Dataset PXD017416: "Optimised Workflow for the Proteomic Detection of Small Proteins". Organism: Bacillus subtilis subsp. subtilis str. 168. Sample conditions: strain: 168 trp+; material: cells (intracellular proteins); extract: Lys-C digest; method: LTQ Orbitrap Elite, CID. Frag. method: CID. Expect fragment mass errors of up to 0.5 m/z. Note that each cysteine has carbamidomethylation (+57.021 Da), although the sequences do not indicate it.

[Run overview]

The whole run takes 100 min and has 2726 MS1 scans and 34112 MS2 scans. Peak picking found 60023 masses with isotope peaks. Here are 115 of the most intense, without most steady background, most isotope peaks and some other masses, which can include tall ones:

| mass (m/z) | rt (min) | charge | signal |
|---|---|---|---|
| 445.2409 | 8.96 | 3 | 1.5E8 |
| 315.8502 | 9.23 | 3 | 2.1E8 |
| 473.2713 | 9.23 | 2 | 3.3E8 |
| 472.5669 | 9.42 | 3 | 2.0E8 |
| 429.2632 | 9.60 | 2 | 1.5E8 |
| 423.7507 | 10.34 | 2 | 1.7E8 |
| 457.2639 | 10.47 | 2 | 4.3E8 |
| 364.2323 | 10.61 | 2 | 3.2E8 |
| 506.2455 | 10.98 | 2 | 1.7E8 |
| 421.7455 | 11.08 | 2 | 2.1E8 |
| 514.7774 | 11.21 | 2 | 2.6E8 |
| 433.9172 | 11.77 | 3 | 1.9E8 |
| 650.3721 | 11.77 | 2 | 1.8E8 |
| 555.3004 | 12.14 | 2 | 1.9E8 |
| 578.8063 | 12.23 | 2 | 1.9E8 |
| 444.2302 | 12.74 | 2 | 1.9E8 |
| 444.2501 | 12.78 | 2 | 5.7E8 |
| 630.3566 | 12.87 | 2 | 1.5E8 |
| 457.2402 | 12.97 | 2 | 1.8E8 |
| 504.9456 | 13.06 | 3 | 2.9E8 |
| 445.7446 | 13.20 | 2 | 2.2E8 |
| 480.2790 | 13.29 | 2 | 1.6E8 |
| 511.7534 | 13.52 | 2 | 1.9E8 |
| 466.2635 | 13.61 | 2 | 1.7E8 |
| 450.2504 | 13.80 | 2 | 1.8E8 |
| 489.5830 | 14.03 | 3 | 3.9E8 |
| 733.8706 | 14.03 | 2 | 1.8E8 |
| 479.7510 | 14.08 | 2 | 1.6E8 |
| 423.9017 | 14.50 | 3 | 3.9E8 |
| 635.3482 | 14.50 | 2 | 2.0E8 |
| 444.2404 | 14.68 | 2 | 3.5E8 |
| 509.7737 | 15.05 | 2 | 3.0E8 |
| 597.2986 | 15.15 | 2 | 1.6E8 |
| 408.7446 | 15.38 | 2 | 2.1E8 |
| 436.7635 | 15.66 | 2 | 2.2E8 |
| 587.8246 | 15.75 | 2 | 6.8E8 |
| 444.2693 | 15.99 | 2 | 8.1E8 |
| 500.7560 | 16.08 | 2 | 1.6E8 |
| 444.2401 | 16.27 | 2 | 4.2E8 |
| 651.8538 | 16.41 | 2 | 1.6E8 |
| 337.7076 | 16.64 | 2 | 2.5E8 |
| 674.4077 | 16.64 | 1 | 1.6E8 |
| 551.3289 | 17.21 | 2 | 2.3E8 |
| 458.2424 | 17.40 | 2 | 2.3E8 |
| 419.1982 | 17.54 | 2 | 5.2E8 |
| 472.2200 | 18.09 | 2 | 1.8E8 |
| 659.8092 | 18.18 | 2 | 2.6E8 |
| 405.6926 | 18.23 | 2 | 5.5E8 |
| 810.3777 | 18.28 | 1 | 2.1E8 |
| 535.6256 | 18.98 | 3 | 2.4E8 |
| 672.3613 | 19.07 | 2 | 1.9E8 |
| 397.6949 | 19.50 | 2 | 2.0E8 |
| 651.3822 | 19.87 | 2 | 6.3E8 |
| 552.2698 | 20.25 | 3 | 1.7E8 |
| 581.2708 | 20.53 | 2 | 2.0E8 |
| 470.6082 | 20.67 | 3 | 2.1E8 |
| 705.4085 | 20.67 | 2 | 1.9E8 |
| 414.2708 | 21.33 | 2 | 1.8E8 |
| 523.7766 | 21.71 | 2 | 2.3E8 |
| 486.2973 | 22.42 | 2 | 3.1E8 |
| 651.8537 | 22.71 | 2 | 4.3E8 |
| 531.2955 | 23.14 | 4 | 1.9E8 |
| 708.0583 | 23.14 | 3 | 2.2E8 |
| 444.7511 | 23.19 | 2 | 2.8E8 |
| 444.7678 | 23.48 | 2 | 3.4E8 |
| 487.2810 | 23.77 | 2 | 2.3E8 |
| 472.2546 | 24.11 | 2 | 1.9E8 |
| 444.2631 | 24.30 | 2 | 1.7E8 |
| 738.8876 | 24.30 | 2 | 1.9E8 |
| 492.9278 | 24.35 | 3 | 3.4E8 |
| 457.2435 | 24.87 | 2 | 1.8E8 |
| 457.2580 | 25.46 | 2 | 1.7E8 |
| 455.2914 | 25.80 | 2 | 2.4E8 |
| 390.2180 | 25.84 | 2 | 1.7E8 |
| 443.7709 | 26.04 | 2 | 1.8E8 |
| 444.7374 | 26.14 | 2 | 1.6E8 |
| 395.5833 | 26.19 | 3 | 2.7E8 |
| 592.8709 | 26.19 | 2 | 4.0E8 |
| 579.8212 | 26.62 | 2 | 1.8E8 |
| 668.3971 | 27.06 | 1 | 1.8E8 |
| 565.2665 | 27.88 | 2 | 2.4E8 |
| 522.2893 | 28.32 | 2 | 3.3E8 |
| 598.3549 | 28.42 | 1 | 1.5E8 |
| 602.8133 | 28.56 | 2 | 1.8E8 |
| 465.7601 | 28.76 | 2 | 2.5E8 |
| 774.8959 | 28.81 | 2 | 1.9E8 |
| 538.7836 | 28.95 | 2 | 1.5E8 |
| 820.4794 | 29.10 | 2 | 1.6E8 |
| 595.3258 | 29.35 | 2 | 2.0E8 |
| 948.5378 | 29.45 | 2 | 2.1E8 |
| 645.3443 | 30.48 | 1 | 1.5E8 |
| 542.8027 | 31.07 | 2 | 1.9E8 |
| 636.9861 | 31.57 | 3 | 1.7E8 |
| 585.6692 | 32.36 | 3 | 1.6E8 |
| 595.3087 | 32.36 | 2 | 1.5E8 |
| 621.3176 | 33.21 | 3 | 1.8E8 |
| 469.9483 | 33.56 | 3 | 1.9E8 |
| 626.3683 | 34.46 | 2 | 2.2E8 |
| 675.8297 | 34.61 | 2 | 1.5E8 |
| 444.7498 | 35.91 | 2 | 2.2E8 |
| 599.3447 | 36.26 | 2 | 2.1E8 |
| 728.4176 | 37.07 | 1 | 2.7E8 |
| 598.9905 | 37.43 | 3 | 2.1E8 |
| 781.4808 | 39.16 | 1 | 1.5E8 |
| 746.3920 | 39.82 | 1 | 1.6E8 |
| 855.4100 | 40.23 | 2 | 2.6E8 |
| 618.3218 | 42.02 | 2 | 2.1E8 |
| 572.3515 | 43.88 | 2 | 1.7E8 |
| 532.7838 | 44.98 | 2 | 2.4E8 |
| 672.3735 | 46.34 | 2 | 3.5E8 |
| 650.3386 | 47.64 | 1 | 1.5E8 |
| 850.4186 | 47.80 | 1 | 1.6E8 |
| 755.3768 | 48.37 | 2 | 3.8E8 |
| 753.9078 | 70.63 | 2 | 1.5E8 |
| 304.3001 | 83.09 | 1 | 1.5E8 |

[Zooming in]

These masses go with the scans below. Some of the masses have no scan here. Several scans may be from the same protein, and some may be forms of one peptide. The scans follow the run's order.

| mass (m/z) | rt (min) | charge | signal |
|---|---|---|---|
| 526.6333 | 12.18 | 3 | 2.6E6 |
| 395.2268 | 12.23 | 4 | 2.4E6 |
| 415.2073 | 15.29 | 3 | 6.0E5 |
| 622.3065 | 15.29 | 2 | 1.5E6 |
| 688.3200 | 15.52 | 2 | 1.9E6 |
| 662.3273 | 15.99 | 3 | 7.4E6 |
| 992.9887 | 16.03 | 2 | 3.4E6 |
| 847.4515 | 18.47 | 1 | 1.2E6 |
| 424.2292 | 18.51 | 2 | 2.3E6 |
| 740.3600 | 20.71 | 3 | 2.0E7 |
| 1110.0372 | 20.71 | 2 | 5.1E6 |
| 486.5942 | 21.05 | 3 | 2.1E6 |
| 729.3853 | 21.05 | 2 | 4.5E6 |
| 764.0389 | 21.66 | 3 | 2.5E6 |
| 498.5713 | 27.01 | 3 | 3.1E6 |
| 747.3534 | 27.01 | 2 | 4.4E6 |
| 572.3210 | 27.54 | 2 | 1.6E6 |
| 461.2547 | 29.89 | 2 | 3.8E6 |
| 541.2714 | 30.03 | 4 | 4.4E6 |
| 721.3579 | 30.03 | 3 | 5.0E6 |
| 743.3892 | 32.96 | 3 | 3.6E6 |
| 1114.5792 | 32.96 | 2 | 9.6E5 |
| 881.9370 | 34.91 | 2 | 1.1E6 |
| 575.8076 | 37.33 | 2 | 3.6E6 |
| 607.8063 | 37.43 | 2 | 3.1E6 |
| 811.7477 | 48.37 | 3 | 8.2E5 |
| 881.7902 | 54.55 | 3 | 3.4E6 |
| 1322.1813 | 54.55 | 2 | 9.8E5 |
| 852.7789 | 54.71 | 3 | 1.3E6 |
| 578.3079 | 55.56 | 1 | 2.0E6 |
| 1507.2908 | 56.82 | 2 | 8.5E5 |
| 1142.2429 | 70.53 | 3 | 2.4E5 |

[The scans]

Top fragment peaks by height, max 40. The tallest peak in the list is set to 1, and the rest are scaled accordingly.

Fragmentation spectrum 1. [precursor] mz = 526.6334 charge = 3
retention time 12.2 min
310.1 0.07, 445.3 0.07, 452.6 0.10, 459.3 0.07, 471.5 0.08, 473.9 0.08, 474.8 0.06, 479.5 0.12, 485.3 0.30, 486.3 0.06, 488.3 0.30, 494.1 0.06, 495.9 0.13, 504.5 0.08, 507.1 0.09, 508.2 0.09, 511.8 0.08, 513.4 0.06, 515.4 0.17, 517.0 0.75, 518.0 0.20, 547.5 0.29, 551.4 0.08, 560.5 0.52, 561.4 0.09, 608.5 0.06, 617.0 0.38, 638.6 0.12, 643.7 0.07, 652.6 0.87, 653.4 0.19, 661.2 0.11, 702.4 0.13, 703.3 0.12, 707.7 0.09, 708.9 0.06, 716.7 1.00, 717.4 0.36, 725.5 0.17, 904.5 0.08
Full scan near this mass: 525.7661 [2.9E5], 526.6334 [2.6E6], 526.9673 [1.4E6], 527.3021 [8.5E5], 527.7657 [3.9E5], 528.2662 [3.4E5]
Proposed sequence: RVNDRHVIEIAQK
Certainty: probable
Protein: 1-(5-phosphoribosyl)-5-[(5-phosphoribosylamino)methylideneamino] imidazole-4-carboxamide isomerase (hisA, O35006)
Peak identities:
y4	459.3
y9^2	547.5
b4	485.3
b8^2	495.9
b9^2	560.5
b10^2	617.0
b11^2	652.6
b12^2	716.7
y12-18^2	702.4
b9-18^2	551.4
b12-18^2	707.7
b4 M+1	486.3

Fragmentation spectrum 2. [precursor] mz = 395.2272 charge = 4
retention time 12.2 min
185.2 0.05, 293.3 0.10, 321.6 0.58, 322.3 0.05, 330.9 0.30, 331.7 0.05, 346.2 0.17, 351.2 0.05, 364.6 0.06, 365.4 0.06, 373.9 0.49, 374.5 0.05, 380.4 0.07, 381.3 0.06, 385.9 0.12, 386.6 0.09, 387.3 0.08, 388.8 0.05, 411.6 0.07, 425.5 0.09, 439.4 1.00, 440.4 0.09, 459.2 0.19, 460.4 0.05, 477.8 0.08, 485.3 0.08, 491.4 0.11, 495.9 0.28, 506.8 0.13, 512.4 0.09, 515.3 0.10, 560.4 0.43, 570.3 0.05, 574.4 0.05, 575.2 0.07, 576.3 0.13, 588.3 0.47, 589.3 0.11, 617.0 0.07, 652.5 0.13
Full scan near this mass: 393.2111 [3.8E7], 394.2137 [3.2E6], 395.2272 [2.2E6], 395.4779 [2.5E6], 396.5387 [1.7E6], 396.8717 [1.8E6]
Same neutral mass as scan 1, in a different charge state and at about the same time. Shared peaks include that scan's b4, b8^2, b9^2, b10^2, b11^2 and y4.
Proposed sequence: RVNDRHVIEIAQK
Certainty: confident
Protein: 1-(5-phosphoribosyl)-5-[(5-phosphoribosylamino)methylideneamino] imidazole-4-carboxamide isomerase (hisA, O35006)
Peak identities:
y3	346.2
y4	459.2
y5	588.3
y6^2	351.2
b4	485.3
b5^2	321.6
b7^2	439.4
b7^3	293.3
b8^2	495.9
b8^3	330.9
b9^2	560.4
b9^3	373.9
b10^2	617.0
b11^2	652.5
y5-18	570.3
y4 M+1	460.4
y5 M+1	589.3

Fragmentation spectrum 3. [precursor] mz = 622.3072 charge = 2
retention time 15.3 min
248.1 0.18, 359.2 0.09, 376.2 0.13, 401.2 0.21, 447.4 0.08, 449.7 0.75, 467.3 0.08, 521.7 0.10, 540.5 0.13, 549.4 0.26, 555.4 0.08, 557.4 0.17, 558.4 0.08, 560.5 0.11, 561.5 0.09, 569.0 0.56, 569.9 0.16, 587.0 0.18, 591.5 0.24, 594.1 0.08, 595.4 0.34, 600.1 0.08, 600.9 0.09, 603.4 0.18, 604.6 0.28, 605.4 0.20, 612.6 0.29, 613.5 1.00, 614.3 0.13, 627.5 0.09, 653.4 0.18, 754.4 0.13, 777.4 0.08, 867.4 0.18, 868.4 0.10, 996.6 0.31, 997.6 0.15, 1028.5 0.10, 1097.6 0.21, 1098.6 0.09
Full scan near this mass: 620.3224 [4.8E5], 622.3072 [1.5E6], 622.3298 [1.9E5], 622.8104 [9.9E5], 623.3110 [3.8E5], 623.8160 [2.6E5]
Proposed sequence: SKHNWTLETQ
Certainty: confident
Protein: Cystathionine beta-lyase MetC (metC, O31632)
Peak identities:
y2	248.1
y6	777.4
y8	1028.5
b4	467.3
b5	653.4
b6	754.4
b7	867.4
b8	996.6
b9	1097.6
b9^2	549.4
y3-18	359.2
precursor-18^2	613.5
b7 M+1	868.4
b8 M+1	997.6
b9 M+1	1098.6

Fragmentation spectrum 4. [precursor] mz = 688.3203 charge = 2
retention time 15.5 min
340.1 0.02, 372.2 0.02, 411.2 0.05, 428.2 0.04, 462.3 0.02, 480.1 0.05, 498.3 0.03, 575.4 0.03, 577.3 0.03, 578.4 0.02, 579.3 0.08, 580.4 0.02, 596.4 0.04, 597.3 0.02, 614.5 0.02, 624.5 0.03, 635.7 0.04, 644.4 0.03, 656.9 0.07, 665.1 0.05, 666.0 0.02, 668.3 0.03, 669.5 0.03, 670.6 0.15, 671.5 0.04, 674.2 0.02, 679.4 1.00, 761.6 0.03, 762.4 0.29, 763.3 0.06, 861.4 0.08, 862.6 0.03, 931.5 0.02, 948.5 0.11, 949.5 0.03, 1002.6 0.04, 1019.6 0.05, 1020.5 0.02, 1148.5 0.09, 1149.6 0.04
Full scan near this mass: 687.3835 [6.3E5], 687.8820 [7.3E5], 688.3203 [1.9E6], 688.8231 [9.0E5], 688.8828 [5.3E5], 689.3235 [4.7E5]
Proposed sequence: QVEASVANN[+0.9840]EADK
Certainty: probable
Other candidates: QVEASVAN[+0.9840]NEADK, unlikely
Protein: Small ribosomal subunit protein bS20 (rpsT, P21477)
Peak identities for the first candidate:
y4	462.3
y5	577.3
y7	762.4
y8	861.4
y9	948.5
y10	1019.6
y11	1148.5
y12^2	624.5
b4	428.2
y6-17	674.2
y9-17	931.5
y10-17	1002.6
b3-17	340.1
b4-17	411.2
b5-17	498.3
b6-18	596.4
b7-17	668.3
precursor-18^2	679.4
y7 M+1	763.3
y8 M+1	862.6
y9 M+1	949.5
y10 M+1	1020.5
y11 M+1	1149.6

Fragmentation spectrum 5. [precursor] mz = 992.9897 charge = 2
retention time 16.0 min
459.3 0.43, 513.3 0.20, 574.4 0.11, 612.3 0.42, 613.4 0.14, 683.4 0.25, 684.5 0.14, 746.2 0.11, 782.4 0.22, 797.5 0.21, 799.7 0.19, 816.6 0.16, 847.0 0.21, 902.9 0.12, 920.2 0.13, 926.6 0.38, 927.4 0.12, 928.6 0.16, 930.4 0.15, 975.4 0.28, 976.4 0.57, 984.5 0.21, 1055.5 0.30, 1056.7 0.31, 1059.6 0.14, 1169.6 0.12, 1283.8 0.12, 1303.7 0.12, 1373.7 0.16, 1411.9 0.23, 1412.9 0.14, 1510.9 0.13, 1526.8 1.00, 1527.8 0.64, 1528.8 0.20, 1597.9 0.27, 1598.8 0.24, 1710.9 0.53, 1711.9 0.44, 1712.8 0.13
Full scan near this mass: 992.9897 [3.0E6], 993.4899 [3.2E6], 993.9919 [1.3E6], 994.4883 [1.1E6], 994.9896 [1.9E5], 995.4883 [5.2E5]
Proposed sequence: IRNEVANEENNQDALQK
Certainty: confident
Protein: Large ribosomal subunit protein bL17 (rplQ, P20277)
Peak identities:
y4	459.3
y5	574.4
y7	816.6
y8	930.4
y9	1059.6
y12	1373.7
b4	513.3
b5	612.3
b6	683.4
b7	797.5
b8	926.6
b9	1055.5
b10	1169.6
b11	1283.8
b12	1411.9
b13	1526.8
b14	1597.9
b14^2	799.7
b15	1710.9
b16^2	920.2
b5 M+1	613.4
b6 M+1	684.5
b8 M+1	927.4
b12 M+1	1412.9
b13 M+1	1527.8
b14 M+1	1598.8
b15 M+1	1711.9

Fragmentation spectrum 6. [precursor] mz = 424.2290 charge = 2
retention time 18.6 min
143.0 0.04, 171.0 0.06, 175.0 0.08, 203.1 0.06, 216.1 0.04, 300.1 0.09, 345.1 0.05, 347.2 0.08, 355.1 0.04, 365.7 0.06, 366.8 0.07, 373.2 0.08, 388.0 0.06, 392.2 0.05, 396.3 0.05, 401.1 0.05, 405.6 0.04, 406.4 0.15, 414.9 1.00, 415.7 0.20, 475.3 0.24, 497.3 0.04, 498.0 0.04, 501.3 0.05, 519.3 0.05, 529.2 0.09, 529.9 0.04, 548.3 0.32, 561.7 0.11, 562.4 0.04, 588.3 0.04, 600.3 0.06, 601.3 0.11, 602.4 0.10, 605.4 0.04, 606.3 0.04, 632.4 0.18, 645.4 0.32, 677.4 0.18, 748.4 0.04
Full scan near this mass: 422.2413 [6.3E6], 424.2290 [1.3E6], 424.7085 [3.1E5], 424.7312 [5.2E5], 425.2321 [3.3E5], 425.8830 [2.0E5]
Proposed sequence: DSGIQSLK
Certainty: confident
Protein: Arginine-binding extracellular protein ArtP (artP, P54535)
Peak identities:
y3	347.2
y4	475.3
y6	645.4
y7^2	366.8
b2	203.1
b4	373.2
b5	501.3
b4-18	355.1
a2	175.0
a4	345.1
precursor-18^2	414.9

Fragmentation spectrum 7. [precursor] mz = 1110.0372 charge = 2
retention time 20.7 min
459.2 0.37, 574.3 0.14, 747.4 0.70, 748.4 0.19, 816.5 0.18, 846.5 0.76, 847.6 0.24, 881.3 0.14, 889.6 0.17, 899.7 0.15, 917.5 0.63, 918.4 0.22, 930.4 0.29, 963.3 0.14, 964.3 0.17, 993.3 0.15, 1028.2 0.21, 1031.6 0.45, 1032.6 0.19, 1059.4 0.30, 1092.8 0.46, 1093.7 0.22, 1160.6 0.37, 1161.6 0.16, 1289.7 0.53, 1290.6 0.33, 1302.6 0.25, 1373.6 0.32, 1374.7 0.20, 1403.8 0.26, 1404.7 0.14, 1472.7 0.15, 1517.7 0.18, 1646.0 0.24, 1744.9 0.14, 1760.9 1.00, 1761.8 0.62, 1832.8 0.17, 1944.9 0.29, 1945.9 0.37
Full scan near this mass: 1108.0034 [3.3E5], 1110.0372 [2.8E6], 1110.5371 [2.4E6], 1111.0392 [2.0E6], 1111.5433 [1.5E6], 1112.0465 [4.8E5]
Against scan 5, the neutral mass is about 234.09 Da heavier. Shared peaks include scan 5's y4, y5, y7, y8, y9 and y12. Moved by the same mass: that scan's b4 to 747.4 (b6 here), b5 to 846.5 (b7 here), b6 to 917.5 (b8 here), b7 to 1031.6 (b9 here), b8 to 1160.6 (b10 here).
Proposed sequence: AYIRNEVANEENNQDALQK
Certainty: confident
Protein: Large ribosomal subunit protein bL17 (rplQ, P20277)
Peak identities:
y4	459.2
y5	574.3
y7	816.5
y8	930.4
y9	1059.4
y11	1302.6
y12	1373.6
y13	1472.7
y17^2	993.3
b6	747.4
b7	846.5
b8	917.5
b9	1031.6
b10	1160.6
b11	1289.7
b12	1403.8
b13	1517.7
b14	1646.0
b15	1760.9
b17	1944.9
b8-18	899.7
a8	889.6
b6 M+1	748.4
b7 M+1	847.6
b8 M+1	918.4
b9 M+1	1032.6
b10 M+1	1161.6
b11 M+1	1290.6
y12 M+1	1374.7
b12 M+1	1404.7
b15 M+1	1761.8
b17 M+1	1945.9

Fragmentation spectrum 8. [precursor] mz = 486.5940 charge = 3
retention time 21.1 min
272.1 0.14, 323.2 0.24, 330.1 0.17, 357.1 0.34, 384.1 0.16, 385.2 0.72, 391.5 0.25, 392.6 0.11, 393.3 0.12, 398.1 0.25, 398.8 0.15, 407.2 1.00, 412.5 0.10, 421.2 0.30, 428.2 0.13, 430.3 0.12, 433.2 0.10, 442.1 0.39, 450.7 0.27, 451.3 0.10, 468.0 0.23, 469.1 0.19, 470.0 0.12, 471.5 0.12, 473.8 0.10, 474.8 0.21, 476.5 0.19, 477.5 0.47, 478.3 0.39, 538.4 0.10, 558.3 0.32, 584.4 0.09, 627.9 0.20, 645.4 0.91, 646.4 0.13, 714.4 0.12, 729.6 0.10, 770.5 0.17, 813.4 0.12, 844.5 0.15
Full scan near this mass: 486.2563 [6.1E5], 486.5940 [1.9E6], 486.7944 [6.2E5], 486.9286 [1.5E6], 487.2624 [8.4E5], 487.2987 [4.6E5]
Proposed sequence: ARNEADGVSGAIIGK
Certainty: confident
Protein: 1-(5-phosphoribosyl)-5-[(5-phosphoribosylamino)methylideneamino] imidazole-4-carboxamide isomerase (hisA, O35006)
Peak identities:
y4	430.3
y6	558.3
y7	645.4
y7^2	323.2
b7	714.4
b8	813.4
b8^2	407.2
b9^2	450.7
b13^2	627.9
y7 M+1	646.4

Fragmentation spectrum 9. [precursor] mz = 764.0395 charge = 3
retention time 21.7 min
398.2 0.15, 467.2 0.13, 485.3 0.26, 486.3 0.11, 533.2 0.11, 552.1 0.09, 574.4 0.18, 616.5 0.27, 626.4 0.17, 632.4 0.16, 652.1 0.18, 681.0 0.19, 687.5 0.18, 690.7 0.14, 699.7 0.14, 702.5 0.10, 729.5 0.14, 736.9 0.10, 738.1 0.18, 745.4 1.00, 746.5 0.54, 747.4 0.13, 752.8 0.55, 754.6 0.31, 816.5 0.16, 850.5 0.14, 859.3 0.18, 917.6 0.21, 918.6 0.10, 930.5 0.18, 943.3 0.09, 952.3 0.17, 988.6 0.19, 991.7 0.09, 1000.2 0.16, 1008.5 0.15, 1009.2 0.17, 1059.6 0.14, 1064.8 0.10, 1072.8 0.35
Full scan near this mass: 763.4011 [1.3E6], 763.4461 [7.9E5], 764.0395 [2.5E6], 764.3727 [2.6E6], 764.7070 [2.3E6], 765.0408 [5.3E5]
Relative to scan 7, this peptide measures about 71.04 Da heavier. The peaks in common include that scan's y5, y7, y8 and y9. Moved by the same mass: scan 7's b7 to 917.6 (b8 here), b8 to 988.6 (b9 here).
Proposed sequence: AAYIRNEVANEENNQDALQK
Certainty: confident
Protein: Large ribosomal subunit protein bL17 (rplQ, P20277)
Peak identities:
y5	574.4
y6	702.5
y7	816.5
y8	930.5
y9	1059.6
y11^2	652.1
y12^2	687.5
y13^2	736.9
b8	917.6
b9	988.6
b10^2	552.1
b11^2	616.5
b12^2	681.0
b13^2	738.1
b15^2	859.3
b17^2	952.3
b18^2	1008.5
b19^2	1072.8
b8 M+1	918.6

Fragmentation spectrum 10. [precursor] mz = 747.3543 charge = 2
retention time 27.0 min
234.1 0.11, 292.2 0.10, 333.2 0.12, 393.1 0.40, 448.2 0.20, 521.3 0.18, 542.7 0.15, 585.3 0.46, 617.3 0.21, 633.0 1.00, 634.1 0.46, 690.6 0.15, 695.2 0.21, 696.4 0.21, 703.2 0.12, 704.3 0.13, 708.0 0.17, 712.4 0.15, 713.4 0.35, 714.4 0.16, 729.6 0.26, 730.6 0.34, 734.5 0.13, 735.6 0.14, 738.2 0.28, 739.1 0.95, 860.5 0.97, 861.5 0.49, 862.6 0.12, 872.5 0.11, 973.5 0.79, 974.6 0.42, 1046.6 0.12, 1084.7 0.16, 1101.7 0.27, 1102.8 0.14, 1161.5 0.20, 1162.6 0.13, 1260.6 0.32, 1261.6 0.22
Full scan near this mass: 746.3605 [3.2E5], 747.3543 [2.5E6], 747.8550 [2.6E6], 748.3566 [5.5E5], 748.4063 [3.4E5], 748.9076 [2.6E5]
Proposed sequence: NDYQLFQHDVSK
Certainty: confident
Protein: Uncharacterized protein YxjG (yxjG, P42318)
Peak identities:
y2	234.1
y3	333.2
y4	448.2
y5	585.3
y6	713.4
y7	860.5
y8	973.5
y9	1101.7
y10^2	633.0
y11^2	690.6
b3	393.1
b4	521.3
b8	1046.6
b9	1161.5
b10	1260.6
y6-17	696.4
b5-17	617.3
precursor-18^2	738.2
y6 M+1	714.4
y7 M+1	861.5
y8 M+1	974.6
y9 M+1	1102.8
b9 M+1	1162.6
b10 M+1	1261.6

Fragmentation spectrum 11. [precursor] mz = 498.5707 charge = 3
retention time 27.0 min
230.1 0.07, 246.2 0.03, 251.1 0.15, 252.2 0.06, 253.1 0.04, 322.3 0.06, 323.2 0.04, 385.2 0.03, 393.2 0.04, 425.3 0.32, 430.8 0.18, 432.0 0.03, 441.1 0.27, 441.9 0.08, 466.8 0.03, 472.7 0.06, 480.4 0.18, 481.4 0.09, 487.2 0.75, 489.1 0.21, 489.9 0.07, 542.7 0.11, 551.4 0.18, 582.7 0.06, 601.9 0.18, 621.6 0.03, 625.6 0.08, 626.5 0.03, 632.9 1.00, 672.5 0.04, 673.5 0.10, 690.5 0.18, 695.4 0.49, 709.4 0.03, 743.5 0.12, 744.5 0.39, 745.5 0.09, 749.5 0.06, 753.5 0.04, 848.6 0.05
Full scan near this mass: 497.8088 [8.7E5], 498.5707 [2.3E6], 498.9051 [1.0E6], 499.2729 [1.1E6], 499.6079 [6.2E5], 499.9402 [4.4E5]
Same neutral mass as scan 10, in a different charge state and at about the same time. Shared peaks include that scan's b3, y10^2 and y11^2.
Proposed sequence: NDYQLFQHDVSK
Certainty: probable
Protein: Uncharacterized protein YxjG (yxjG, P42318)
Peak identities:
y7^2	430.8
y8^2	487.2
y9^2	551.4
y10^2	632.9
y11^2	690.5
b2	230.1
b3	393.2

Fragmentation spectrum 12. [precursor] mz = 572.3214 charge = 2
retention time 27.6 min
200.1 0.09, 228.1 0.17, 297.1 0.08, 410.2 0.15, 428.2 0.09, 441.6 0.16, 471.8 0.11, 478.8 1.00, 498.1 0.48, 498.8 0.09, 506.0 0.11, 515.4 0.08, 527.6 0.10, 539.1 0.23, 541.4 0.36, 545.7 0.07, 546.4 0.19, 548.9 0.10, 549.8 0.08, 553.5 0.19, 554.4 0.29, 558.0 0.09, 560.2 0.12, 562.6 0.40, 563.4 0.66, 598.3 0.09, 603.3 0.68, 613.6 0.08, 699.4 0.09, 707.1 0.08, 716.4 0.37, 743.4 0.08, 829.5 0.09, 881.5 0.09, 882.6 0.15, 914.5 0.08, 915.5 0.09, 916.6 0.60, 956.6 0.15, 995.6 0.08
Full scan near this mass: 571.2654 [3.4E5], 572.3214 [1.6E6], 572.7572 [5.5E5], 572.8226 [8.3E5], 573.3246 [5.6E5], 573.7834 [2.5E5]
Proposed sequence: NISLIGPTGSGK
Certainty: confident
Protein: ATP-dependent Clp protease ATP-binding subunit ClpX (clpX, P50866)
Peak identities:
y6	546.4
y7	603.3
y8	716.4
y9	829.5
y10	916.6
y11^2	515.4
b2	228.1
b4	428.2
b5	541.4
b6	598.3
y8-17	699.4
b3-18	297.1
b4-18	410.2
a2	200.1
precursor-18^2	563.4

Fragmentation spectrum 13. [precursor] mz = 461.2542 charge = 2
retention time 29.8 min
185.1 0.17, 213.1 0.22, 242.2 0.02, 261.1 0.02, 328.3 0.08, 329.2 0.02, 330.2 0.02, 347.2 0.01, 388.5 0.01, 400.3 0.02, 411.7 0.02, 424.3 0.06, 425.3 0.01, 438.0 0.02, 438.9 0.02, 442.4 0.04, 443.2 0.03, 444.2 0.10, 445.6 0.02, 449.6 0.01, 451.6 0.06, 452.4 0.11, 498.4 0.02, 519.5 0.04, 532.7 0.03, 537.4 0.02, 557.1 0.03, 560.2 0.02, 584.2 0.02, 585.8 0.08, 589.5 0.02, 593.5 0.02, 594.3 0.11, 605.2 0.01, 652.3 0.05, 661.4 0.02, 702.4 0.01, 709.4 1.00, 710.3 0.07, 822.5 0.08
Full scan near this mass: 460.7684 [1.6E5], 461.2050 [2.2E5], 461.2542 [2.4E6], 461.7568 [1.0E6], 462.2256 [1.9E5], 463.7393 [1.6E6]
Proposed sequence: VLDGLYGGK
Certainty: confident
Protein: 3-methyl-2-oxobutanoate hydroxymethyltransferase (panB, P52996)
Peak identities:
y3	261.1
y4	424.3
y6	594.3
y7	709.4
y8	822.5
b2	213.1
b3	328.3
b5	498.4
b6	661.4
a2	185.1
precursor-18^2	452.4
y4 M+1	425.3
y7 M+1	710.3

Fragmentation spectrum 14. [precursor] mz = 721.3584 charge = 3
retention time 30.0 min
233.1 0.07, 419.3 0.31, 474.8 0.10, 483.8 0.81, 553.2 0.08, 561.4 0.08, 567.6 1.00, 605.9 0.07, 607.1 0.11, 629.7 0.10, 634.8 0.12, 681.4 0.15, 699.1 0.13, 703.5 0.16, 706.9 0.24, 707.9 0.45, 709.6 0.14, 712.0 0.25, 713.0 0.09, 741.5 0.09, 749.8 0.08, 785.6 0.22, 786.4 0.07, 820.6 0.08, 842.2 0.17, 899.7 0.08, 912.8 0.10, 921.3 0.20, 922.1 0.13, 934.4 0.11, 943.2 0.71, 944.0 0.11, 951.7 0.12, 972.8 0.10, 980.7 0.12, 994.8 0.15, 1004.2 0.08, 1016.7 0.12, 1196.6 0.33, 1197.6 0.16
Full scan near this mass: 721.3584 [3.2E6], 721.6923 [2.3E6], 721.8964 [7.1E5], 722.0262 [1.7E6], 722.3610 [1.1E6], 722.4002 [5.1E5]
Proposed sequence: LFSDIATRYEERQGGYTR
Certainty: confident
Protein: Large ribosomal subunit protein bL17 (rplQ, P20277)
Peak identities:
y5	553.2
y6	681.4
y7^2	419.3
y8^2	483.8
y11^2	707.9
y14^3	567.6
y15^3	605.9
y16^2	951.7
y16^3	634.8
b10	1196.6
b12^2	741.5
b17^2	994.8
y7-17	820.6
y11-18^2	699.1
a2	233.1
y10^2 or b16^3	629.7
b10 M+1	1197.6

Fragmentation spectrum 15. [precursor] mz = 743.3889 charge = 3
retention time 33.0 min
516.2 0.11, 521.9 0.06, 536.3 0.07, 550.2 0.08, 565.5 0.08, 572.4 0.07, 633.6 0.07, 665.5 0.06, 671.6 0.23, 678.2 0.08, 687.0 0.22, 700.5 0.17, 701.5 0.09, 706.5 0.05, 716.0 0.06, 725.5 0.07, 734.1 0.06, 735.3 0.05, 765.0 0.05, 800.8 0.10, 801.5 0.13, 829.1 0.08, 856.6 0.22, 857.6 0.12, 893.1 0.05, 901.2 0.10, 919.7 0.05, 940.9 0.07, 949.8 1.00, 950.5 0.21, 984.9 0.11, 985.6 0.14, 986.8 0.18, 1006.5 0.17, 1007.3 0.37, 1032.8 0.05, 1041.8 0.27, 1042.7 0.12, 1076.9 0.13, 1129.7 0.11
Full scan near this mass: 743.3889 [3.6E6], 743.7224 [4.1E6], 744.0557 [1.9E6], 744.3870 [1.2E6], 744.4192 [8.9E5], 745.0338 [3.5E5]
Proposed sequence: SENPSITRDVSGEGVQQALLK
Certainty: confident
Protein: ATP-dependent Clp protease ATP-binding subunit ClpX (clpX, P50866)
Peak identities:
y5	572.4
y6	700.5
y8	856.6
y9	985.6
y10^2	521.9
y11	1129.7
y11^2	565.5
y15^2	800.8
y17^2	901.2
y18^2	949.8
y19^2	1006.5
y19^3	671.6
b13^2	687.0
b15^2	765.0
b16^2	829.1
b17^2	893.1
b19^2	984.9
b20^2	1041.8
b14-18^2	706.5
y6 M+1	701.5

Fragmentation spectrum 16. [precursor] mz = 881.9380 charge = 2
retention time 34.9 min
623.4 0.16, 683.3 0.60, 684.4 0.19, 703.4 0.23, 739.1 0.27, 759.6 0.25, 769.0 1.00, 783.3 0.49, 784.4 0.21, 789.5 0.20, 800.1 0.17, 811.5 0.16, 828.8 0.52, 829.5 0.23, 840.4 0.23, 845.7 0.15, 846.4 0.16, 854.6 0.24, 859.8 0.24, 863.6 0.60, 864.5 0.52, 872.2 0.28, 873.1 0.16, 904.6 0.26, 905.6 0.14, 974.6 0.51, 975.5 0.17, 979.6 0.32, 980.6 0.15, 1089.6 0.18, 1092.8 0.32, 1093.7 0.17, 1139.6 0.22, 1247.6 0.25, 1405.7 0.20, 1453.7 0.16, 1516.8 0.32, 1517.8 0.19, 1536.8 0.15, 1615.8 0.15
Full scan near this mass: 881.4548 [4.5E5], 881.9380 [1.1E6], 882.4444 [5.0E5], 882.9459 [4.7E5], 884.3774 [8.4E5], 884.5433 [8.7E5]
Proposed sequence: LIMGTSADYKPFEYK
Certainty: confident
Protein: Arginine-binding extracellular protein ArtP (artP, P54535)
Peak identities:
y5	683.3
y6	811.5
y7	974.6
y8	1089.6
y10	1247.6
y12	1405.7
y12^2	703.4
y13	1536.8
y13^2	769.0
b8	789.5
b13	1453.7
y5 M+1	684.4
y7 M+1	975.5

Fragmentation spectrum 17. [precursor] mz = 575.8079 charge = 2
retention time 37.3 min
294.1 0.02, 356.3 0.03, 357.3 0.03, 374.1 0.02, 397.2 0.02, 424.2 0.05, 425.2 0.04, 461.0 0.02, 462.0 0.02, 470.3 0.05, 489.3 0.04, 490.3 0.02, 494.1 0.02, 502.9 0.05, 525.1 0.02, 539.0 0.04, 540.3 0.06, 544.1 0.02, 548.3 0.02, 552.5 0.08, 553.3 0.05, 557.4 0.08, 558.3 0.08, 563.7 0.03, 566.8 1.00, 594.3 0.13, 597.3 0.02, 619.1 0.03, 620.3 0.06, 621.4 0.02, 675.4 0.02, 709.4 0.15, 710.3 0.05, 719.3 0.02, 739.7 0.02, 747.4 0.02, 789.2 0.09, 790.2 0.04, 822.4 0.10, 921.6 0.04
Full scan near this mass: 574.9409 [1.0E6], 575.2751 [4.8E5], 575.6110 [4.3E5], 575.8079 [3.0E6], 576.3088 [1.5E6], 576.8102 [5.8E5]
Compared with scan 13, this peptide measures about 229.11 Da heavier. Shared peaks include that scan's y6, y7 and y8. Shifted by that mass: scan 13's b3 to 557.4 (b5 here).
Proposed sequence: QTVLDGLYGGK
Certainty: confident
Protein: 3-methyl-2-oxobutanoate hydroxymethyltransferase (panB, P52996)
Peak identities:
y6	594.3
y7	709.4
y8	822.4
y9	921.6
b5	557.4
b5-17	540.3
b6-17	597.3
precursor-18^2	566.8

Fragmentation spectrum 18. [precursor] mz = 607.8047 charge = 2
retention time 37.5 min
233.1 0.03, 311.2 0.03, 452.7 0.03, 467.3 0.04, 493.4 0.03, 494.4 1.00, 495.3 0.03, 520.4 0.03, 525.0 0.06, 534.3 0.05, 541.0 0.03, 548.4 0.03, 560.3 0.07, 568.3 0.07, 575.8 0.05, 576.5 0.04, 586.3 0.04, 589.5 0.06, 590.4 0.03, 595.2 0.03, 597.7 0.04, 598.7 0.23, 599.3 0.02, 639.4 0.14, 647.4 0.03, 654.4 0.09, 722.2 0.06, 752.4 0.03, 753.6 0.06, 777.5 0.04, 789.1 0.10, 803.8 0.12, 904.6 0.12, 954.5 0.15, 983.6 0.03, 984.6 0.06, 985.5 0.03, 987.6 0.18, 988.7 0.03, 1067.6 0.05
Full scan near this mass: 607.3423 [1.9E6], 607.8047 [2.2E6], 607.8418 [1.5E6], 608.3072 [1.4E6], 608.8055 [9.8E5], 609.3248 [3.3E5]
Proposed sequence: LFSDIATRYE
Certainty: confident
Protein: Large ribosomal subunit protein bL17 (rplQ, P20277)
Peak identities:
y2	311.2
y3	467.3
y4	568.3
y5	639.4
y6	752.4
y8	954.5
b5	576.5
b6	647.4
b8	904.6
b9	1067.6
a5	548.4
precursor-18^2	598.7

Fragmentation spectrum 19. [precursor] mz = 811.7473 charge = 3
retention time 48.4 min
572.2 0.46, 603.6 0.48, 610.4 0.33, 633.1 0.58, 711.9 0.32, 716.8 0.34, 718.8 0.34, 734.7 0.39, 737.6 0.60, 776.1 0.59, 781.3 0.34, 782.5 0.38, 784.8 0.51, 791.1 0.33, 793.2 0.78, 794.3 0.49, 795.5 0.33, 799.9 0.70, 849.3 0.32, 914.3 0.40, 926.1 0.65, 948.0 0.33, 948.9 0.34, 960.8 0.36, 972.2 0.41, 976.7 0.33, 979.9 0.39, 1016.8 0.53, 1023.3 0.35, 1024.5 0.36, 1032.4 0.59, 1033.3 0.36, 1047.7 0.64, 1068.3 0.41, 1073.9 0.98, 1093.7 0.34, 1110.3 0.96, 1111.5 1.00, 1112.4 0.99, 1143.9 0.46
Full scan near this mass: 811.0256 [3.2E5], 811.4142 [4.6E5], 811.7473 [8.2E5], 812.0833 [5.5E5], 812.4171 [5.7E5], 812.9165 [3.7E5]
Proposed sequence: GELTHDEEISDLDQIVLHLQK picked at isotope +1
Certainty: possible
Protein: Uncharacterized protein YmzB (ymzB, O31786), if the peptide is right
Peak identities:
y6	737.6
y9	1093.7
y16^2	948.0
y17^2	1016.8
b7	782.5
b9	1024.5
b10	1111.5
b18^2	1023.3
b20^2	1143.9

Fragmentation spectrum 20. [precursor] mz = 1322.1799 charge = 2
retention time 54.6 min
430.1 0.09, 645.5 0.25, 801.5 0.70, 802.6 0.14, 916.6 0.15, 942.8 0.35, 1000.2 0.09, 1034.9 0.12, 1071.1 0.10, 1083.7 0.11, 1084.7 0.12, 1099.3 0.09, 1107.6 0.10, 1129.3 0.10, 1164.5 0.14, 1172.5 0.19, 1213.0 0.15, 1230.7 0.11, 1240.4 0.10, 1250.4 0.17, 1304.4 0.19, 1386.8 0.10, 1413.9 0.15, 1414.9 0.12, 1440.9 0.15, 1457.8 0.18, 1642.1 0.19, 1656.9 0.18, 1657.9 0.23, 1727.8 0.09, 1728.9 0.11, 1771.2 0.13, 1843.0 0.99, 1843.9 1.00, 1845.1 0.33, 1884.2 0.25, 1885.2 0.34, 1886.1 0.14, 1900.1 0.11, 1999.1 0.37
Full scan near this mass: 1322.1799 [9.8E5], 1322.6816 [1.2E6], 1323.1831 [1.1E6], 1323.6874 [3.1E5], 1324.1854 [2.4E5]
Proposed sequence: SGGVSSVADLEALARNEADGVSGAIIGK
Certainty: confident
Protein: 1-(5-phosphoribosyl)-5-[(5-phosphoribosylamino)methylideneamino] imidazole-4-carboxamide isomerase (hisA, O35006)
Peak identities:
y9	801.5
y10	916.6
y13	1230.7
y14	1386.8
y15	1457.8
y17	1642.1
y18	1771.2
y19	1884.2
y19^2	942.8
y20	1999.1
y24^2	1172.5
y26^2	1250.4
b15	1413.9
b17	1656.9
b18	1727.8
b19	1843.0
b20	1900.1
b24^2	1107.6
b25^2	1164.5
y15-17	1440.9
y25-18^2	1213.0
b8 or y7	645.5
y20^2 or b21^2	1000.2
y9 M+1	802.6
b15 M+1	1414.9
b17 M+1	1657.9
b18 M+1	1728.9
b19 M+1	1843.9
y19 M+1	1885.2

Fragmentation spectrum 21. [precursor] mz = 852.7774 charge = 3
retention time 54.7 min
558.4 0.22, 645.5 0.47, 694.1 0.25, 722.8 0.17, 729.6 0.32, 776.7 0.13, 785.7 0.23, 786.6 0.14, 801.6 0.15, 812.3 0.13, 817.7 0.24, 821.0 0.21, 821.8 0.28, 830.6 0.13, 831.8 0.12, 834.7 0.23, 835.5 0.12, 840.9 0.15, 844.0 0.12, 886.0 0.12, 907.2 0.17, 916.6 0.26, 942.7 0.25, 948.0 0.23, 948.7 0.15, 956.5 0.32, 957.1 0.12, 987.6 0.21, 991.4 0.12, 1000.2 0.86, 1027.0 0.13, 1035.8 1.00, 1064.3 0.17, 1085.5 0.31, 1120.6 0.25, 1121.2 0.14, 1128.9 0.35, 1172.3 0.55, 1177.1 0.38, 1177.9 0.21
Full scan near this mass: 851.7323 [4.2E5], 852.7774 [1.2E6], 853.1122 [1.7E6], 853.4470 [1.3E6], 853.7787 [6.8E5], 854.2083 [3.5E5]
Compared with scan 20, the neutral mass is about 87.03 Da lighter. Shared peaks include scan 20's y9, y10, y19^2 and y24^2. Shifted by that mass, divided by the ion's charge: that scan's b24^2 to 1064.3 (b23^2 here), b25^2 to 1120.6 (b24^2 here).
Proposed sequence: GGVSSVADLEALARNEADGVSGAIIGK
Certainty: confident
Protein: 1-(5-phosphoribosyl)-5-[(5-phosphoribosylamino)methylideneamino] imidazole-4-carboxamide isomerase (hisA, O35006)
Peak identities:
y7	645.5
y9	801.6
y10	916.6
y11	987.6
y14^2	694.1
y15^2	729.6
y17^2	821.8
y18^2	886.0
y19^2	942.7
y21^2	1035.8
y22^2	1085.5
y23^2	1128.9
y24^2	1172.3
b16^2	785.7
b17^2	821.0
b19^2	907.2
b20^2	956.5
b23^2	1064.3
b24^2	1120.6
b25^2	1177.1
b7 or y6	558.4
y20^2 or b21^2	1000.2

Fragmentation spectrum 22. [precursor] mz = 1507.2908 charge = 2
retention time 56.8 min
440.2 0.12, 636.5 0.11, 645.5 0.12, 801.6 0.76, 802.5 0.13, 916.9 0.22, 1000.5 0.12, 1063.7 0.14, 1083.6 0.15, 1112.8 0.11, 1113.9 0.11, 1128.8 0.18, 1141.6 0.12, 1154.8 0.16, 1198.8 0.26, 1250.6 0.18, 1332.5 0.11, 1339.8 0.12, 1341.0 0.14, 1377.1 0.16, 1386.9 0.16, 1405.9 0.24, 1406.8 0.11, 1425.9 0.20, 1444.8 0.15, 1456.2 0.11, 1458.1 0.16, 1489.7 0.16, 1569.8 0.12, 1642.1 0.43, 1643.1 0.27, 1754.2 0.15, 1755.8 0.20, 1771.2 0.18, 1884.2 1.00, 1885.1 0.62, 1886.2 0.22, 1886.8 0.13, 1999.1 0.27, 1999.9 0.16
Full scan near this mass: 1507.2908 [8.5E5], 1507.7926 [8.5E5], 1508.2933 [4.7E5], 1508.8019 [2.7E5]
Relative to scan 20, the neutral mass is about 370.22 Da heavier. The peaks in common include scan 20's y10, y14, y15, y17, y18, y19, y20 and y26^2.
Proposed sequence: SVIASGGVSSVADLEALARNEADGVSGAIIGK
Certainty: probable
Protein: 1-(5-phosphoribosyl)-5-[(5-phosphoribosylamino)methylideneamino] imidazole-4-carboxamide isomerase (hisA, O35006)
Peak identities:
y7	645.5
y9	801.6
y10	916.9
y14	1386.9
y15	1458.1
y17	1642.1
y18	1771.2
y19	1884.2
y20	1999.1
y23^2	1128.8
y26^2	1250.6
y18-17	1754.2
b13-18	1112.8
b16-18	1425.9
y9 M+1	802.5
y17 M+1	1643.1
y19 M+1	1885.1
y20 M+1	1999.9

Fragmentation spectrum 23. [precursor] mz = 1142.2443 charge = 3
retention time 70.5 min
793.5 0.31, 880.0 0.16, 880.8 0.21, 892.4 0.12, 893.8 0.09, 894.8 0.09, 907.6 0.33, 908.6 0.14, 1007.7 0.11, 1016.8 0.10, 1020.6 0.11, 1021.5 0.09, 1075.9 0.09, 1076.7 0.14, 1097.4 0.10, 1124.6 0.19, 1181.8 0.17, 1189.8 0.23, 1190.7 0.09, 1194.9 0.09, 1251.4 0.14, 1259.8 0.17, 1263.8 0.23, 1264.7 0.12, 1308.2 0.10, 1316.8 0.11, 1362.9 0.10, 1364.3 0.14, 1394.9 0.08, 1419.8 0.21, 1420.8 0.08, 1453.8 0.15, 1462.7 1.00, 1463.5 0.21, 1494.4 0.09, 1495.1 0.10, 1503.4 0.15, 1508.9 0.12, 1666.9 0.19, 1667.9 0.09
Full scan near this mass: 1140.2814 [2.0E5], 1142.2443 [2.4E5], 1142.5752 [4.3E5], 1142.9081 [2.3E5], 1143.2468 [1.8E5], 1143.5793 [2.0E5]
Proposed sequence: DADSIPVNFLHAIDGTPLEGVNELNPLYCLK
Certainty: probable
Protein: Biotin synthase (bioB, P53557)
Peak identities:
y6	793.5
y7	907.6
y8	1020.6
y10	1263.8
y11	1362.9
y12	1419.8
y15^2	880.0
y18^2	1016.8
y24^2	1364.3
y26^2	1462.7
b14	1508.9
b16	1666.9
b24^2	1259.8
b25^2	1316.8
b28^2	1503.4
b28-18^2	1494.4
y7 M+1	908.6
y8 M+1	1021.5
y10 M+1	1264.7
y12 M+1	1420.8
b16 M+1	1667.9

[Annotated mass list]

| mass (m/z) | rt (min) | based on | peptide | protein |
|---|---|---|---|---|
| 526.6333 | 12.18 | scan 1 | RVNDRHVIEIAQK | hisA |
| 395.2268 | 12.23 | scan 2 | RVNDRHVIEIAQK | hisA |
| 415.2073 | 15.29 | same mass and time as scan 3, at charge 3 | SKHNWTLETQ | metC |
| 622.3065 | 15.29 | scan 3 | SKHNWTLETQ | metC |
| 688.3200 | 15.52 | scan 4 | QVEASVANN[+0.9840]EADK (site uncertain) | rpsT |
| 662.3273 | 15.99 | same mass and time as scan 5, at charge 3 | IRNEVANEENNQDALQK | rplQ |
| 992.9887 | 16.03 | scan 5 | IRNEVANEENNQDALQK | rplQ |
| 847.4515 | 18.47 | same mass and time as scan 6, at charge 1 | DSGIQSLK | artP |
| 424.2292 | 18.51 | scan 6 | DSGIQSLK | artP |
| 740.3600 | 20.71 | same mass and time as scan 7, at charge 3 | AYIRNEVANEENNQDALQK | rplQ |
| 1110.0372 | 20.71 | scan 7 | AYIRNEVANEENNQDALQK | rplQ |
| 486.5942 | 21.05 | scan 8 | ARNEADGVSGAIIGK | hisA |
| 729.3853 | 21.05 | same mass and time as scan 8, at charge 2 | ARNEADGVSGAIIGK | hisA |
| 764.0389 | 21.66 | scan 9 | AAYIRNEVANEENNQDALQK | rplQ |
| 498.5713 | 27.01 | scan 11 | NDYQLFQHDVSK | yxjG |
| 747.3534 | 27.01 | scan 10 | NDYQLFQHDVSK | yxjG |
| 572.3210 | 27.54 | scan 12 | NISLIGPTGSGK | clpX |
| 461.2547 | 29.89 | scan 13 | VLDGLYGGK | panB |
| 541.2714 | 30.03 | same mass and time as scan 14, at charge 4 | LFSDIATRYEERQGGYTR | rplQ |
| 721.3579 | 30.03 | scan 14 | LFSDIATRYEERQGGYTR | rplQ |
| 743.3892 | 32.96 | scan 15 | SENPSITRDVSGEGVQQALLK | clpX |
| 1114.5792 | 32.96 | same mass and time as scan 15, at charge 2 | SENPSITRDVSGEGVQQALLK | clpX |
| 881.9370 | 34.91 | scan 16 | LIMGTSADYKPFEYK | artP |
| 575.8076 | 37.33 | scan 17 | QTVLDGLYGGK | panB |
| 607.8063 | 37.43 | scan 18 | LFSDIATRYE | rplQ |
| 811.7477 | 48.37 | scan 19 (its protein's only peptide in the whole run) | GELTHDEEISDLDQIVLHLQK picked at isotope +1 (uncertain) | ymzB, if the peptide is right (rests on one peptide) |
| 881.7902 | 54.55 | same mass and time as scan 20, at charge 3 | SGGVSSVADLEALARNEADGVSGAIIGK | hisA |
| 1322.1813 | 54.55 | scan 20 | SGGVSSVADLEALARNEADGVSGAIIGK | hisA |
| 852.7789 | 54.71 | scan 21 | GGVSSVADLEALARNEADGVSGAIIGK | hisA |
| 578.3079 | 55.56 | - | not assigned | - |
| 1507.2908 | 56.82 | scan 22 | SVIASGGVSSVADLEALARNEADGVSGAIIGK | hisA |
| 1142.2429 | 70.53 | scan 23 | DADSIPVNFLHAIDGTPLEGVNELNPLYCLK | bioB |

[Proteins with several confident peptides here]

- Scans 1, 2, 8, 20, 21 and 22: 5 peptides of 1-(5-phosphoribosyl)-5-[(5-phosphoribosylamino)methylideneamino] imidazole-4-carboxamide isomerase (hisA, O35006). These scans cover residues 63-75 and 195-226 of its 245 residues.
- Scans 5, 7, 9, 14 and 18: 5 peptides of Large ribosomal subunit protein bL17 (rplQ, P20277). These scans cover residues 63-100 of its 120 residues.
- Scans 6 and 16: 2 peptides of Arginine-binding extracellular protein ArtP (artP, P54535). These scans cover residues 34-48 and 126-133 of its 255 residues.
- Scans 12 and 15: 2 peptides of ATP-dependent Clp protease ATP-binding subunit ClpX (clpX, P50866). These scans cover residues 111-122 and 190-210 of its 420 residues.
- Scans 13 and 17: 2 peptides of 3-methyl-2-oxobutanoate hydroxymethyltransferase (panB, P52996). These scans cover residues 267-277 of its 277 residues.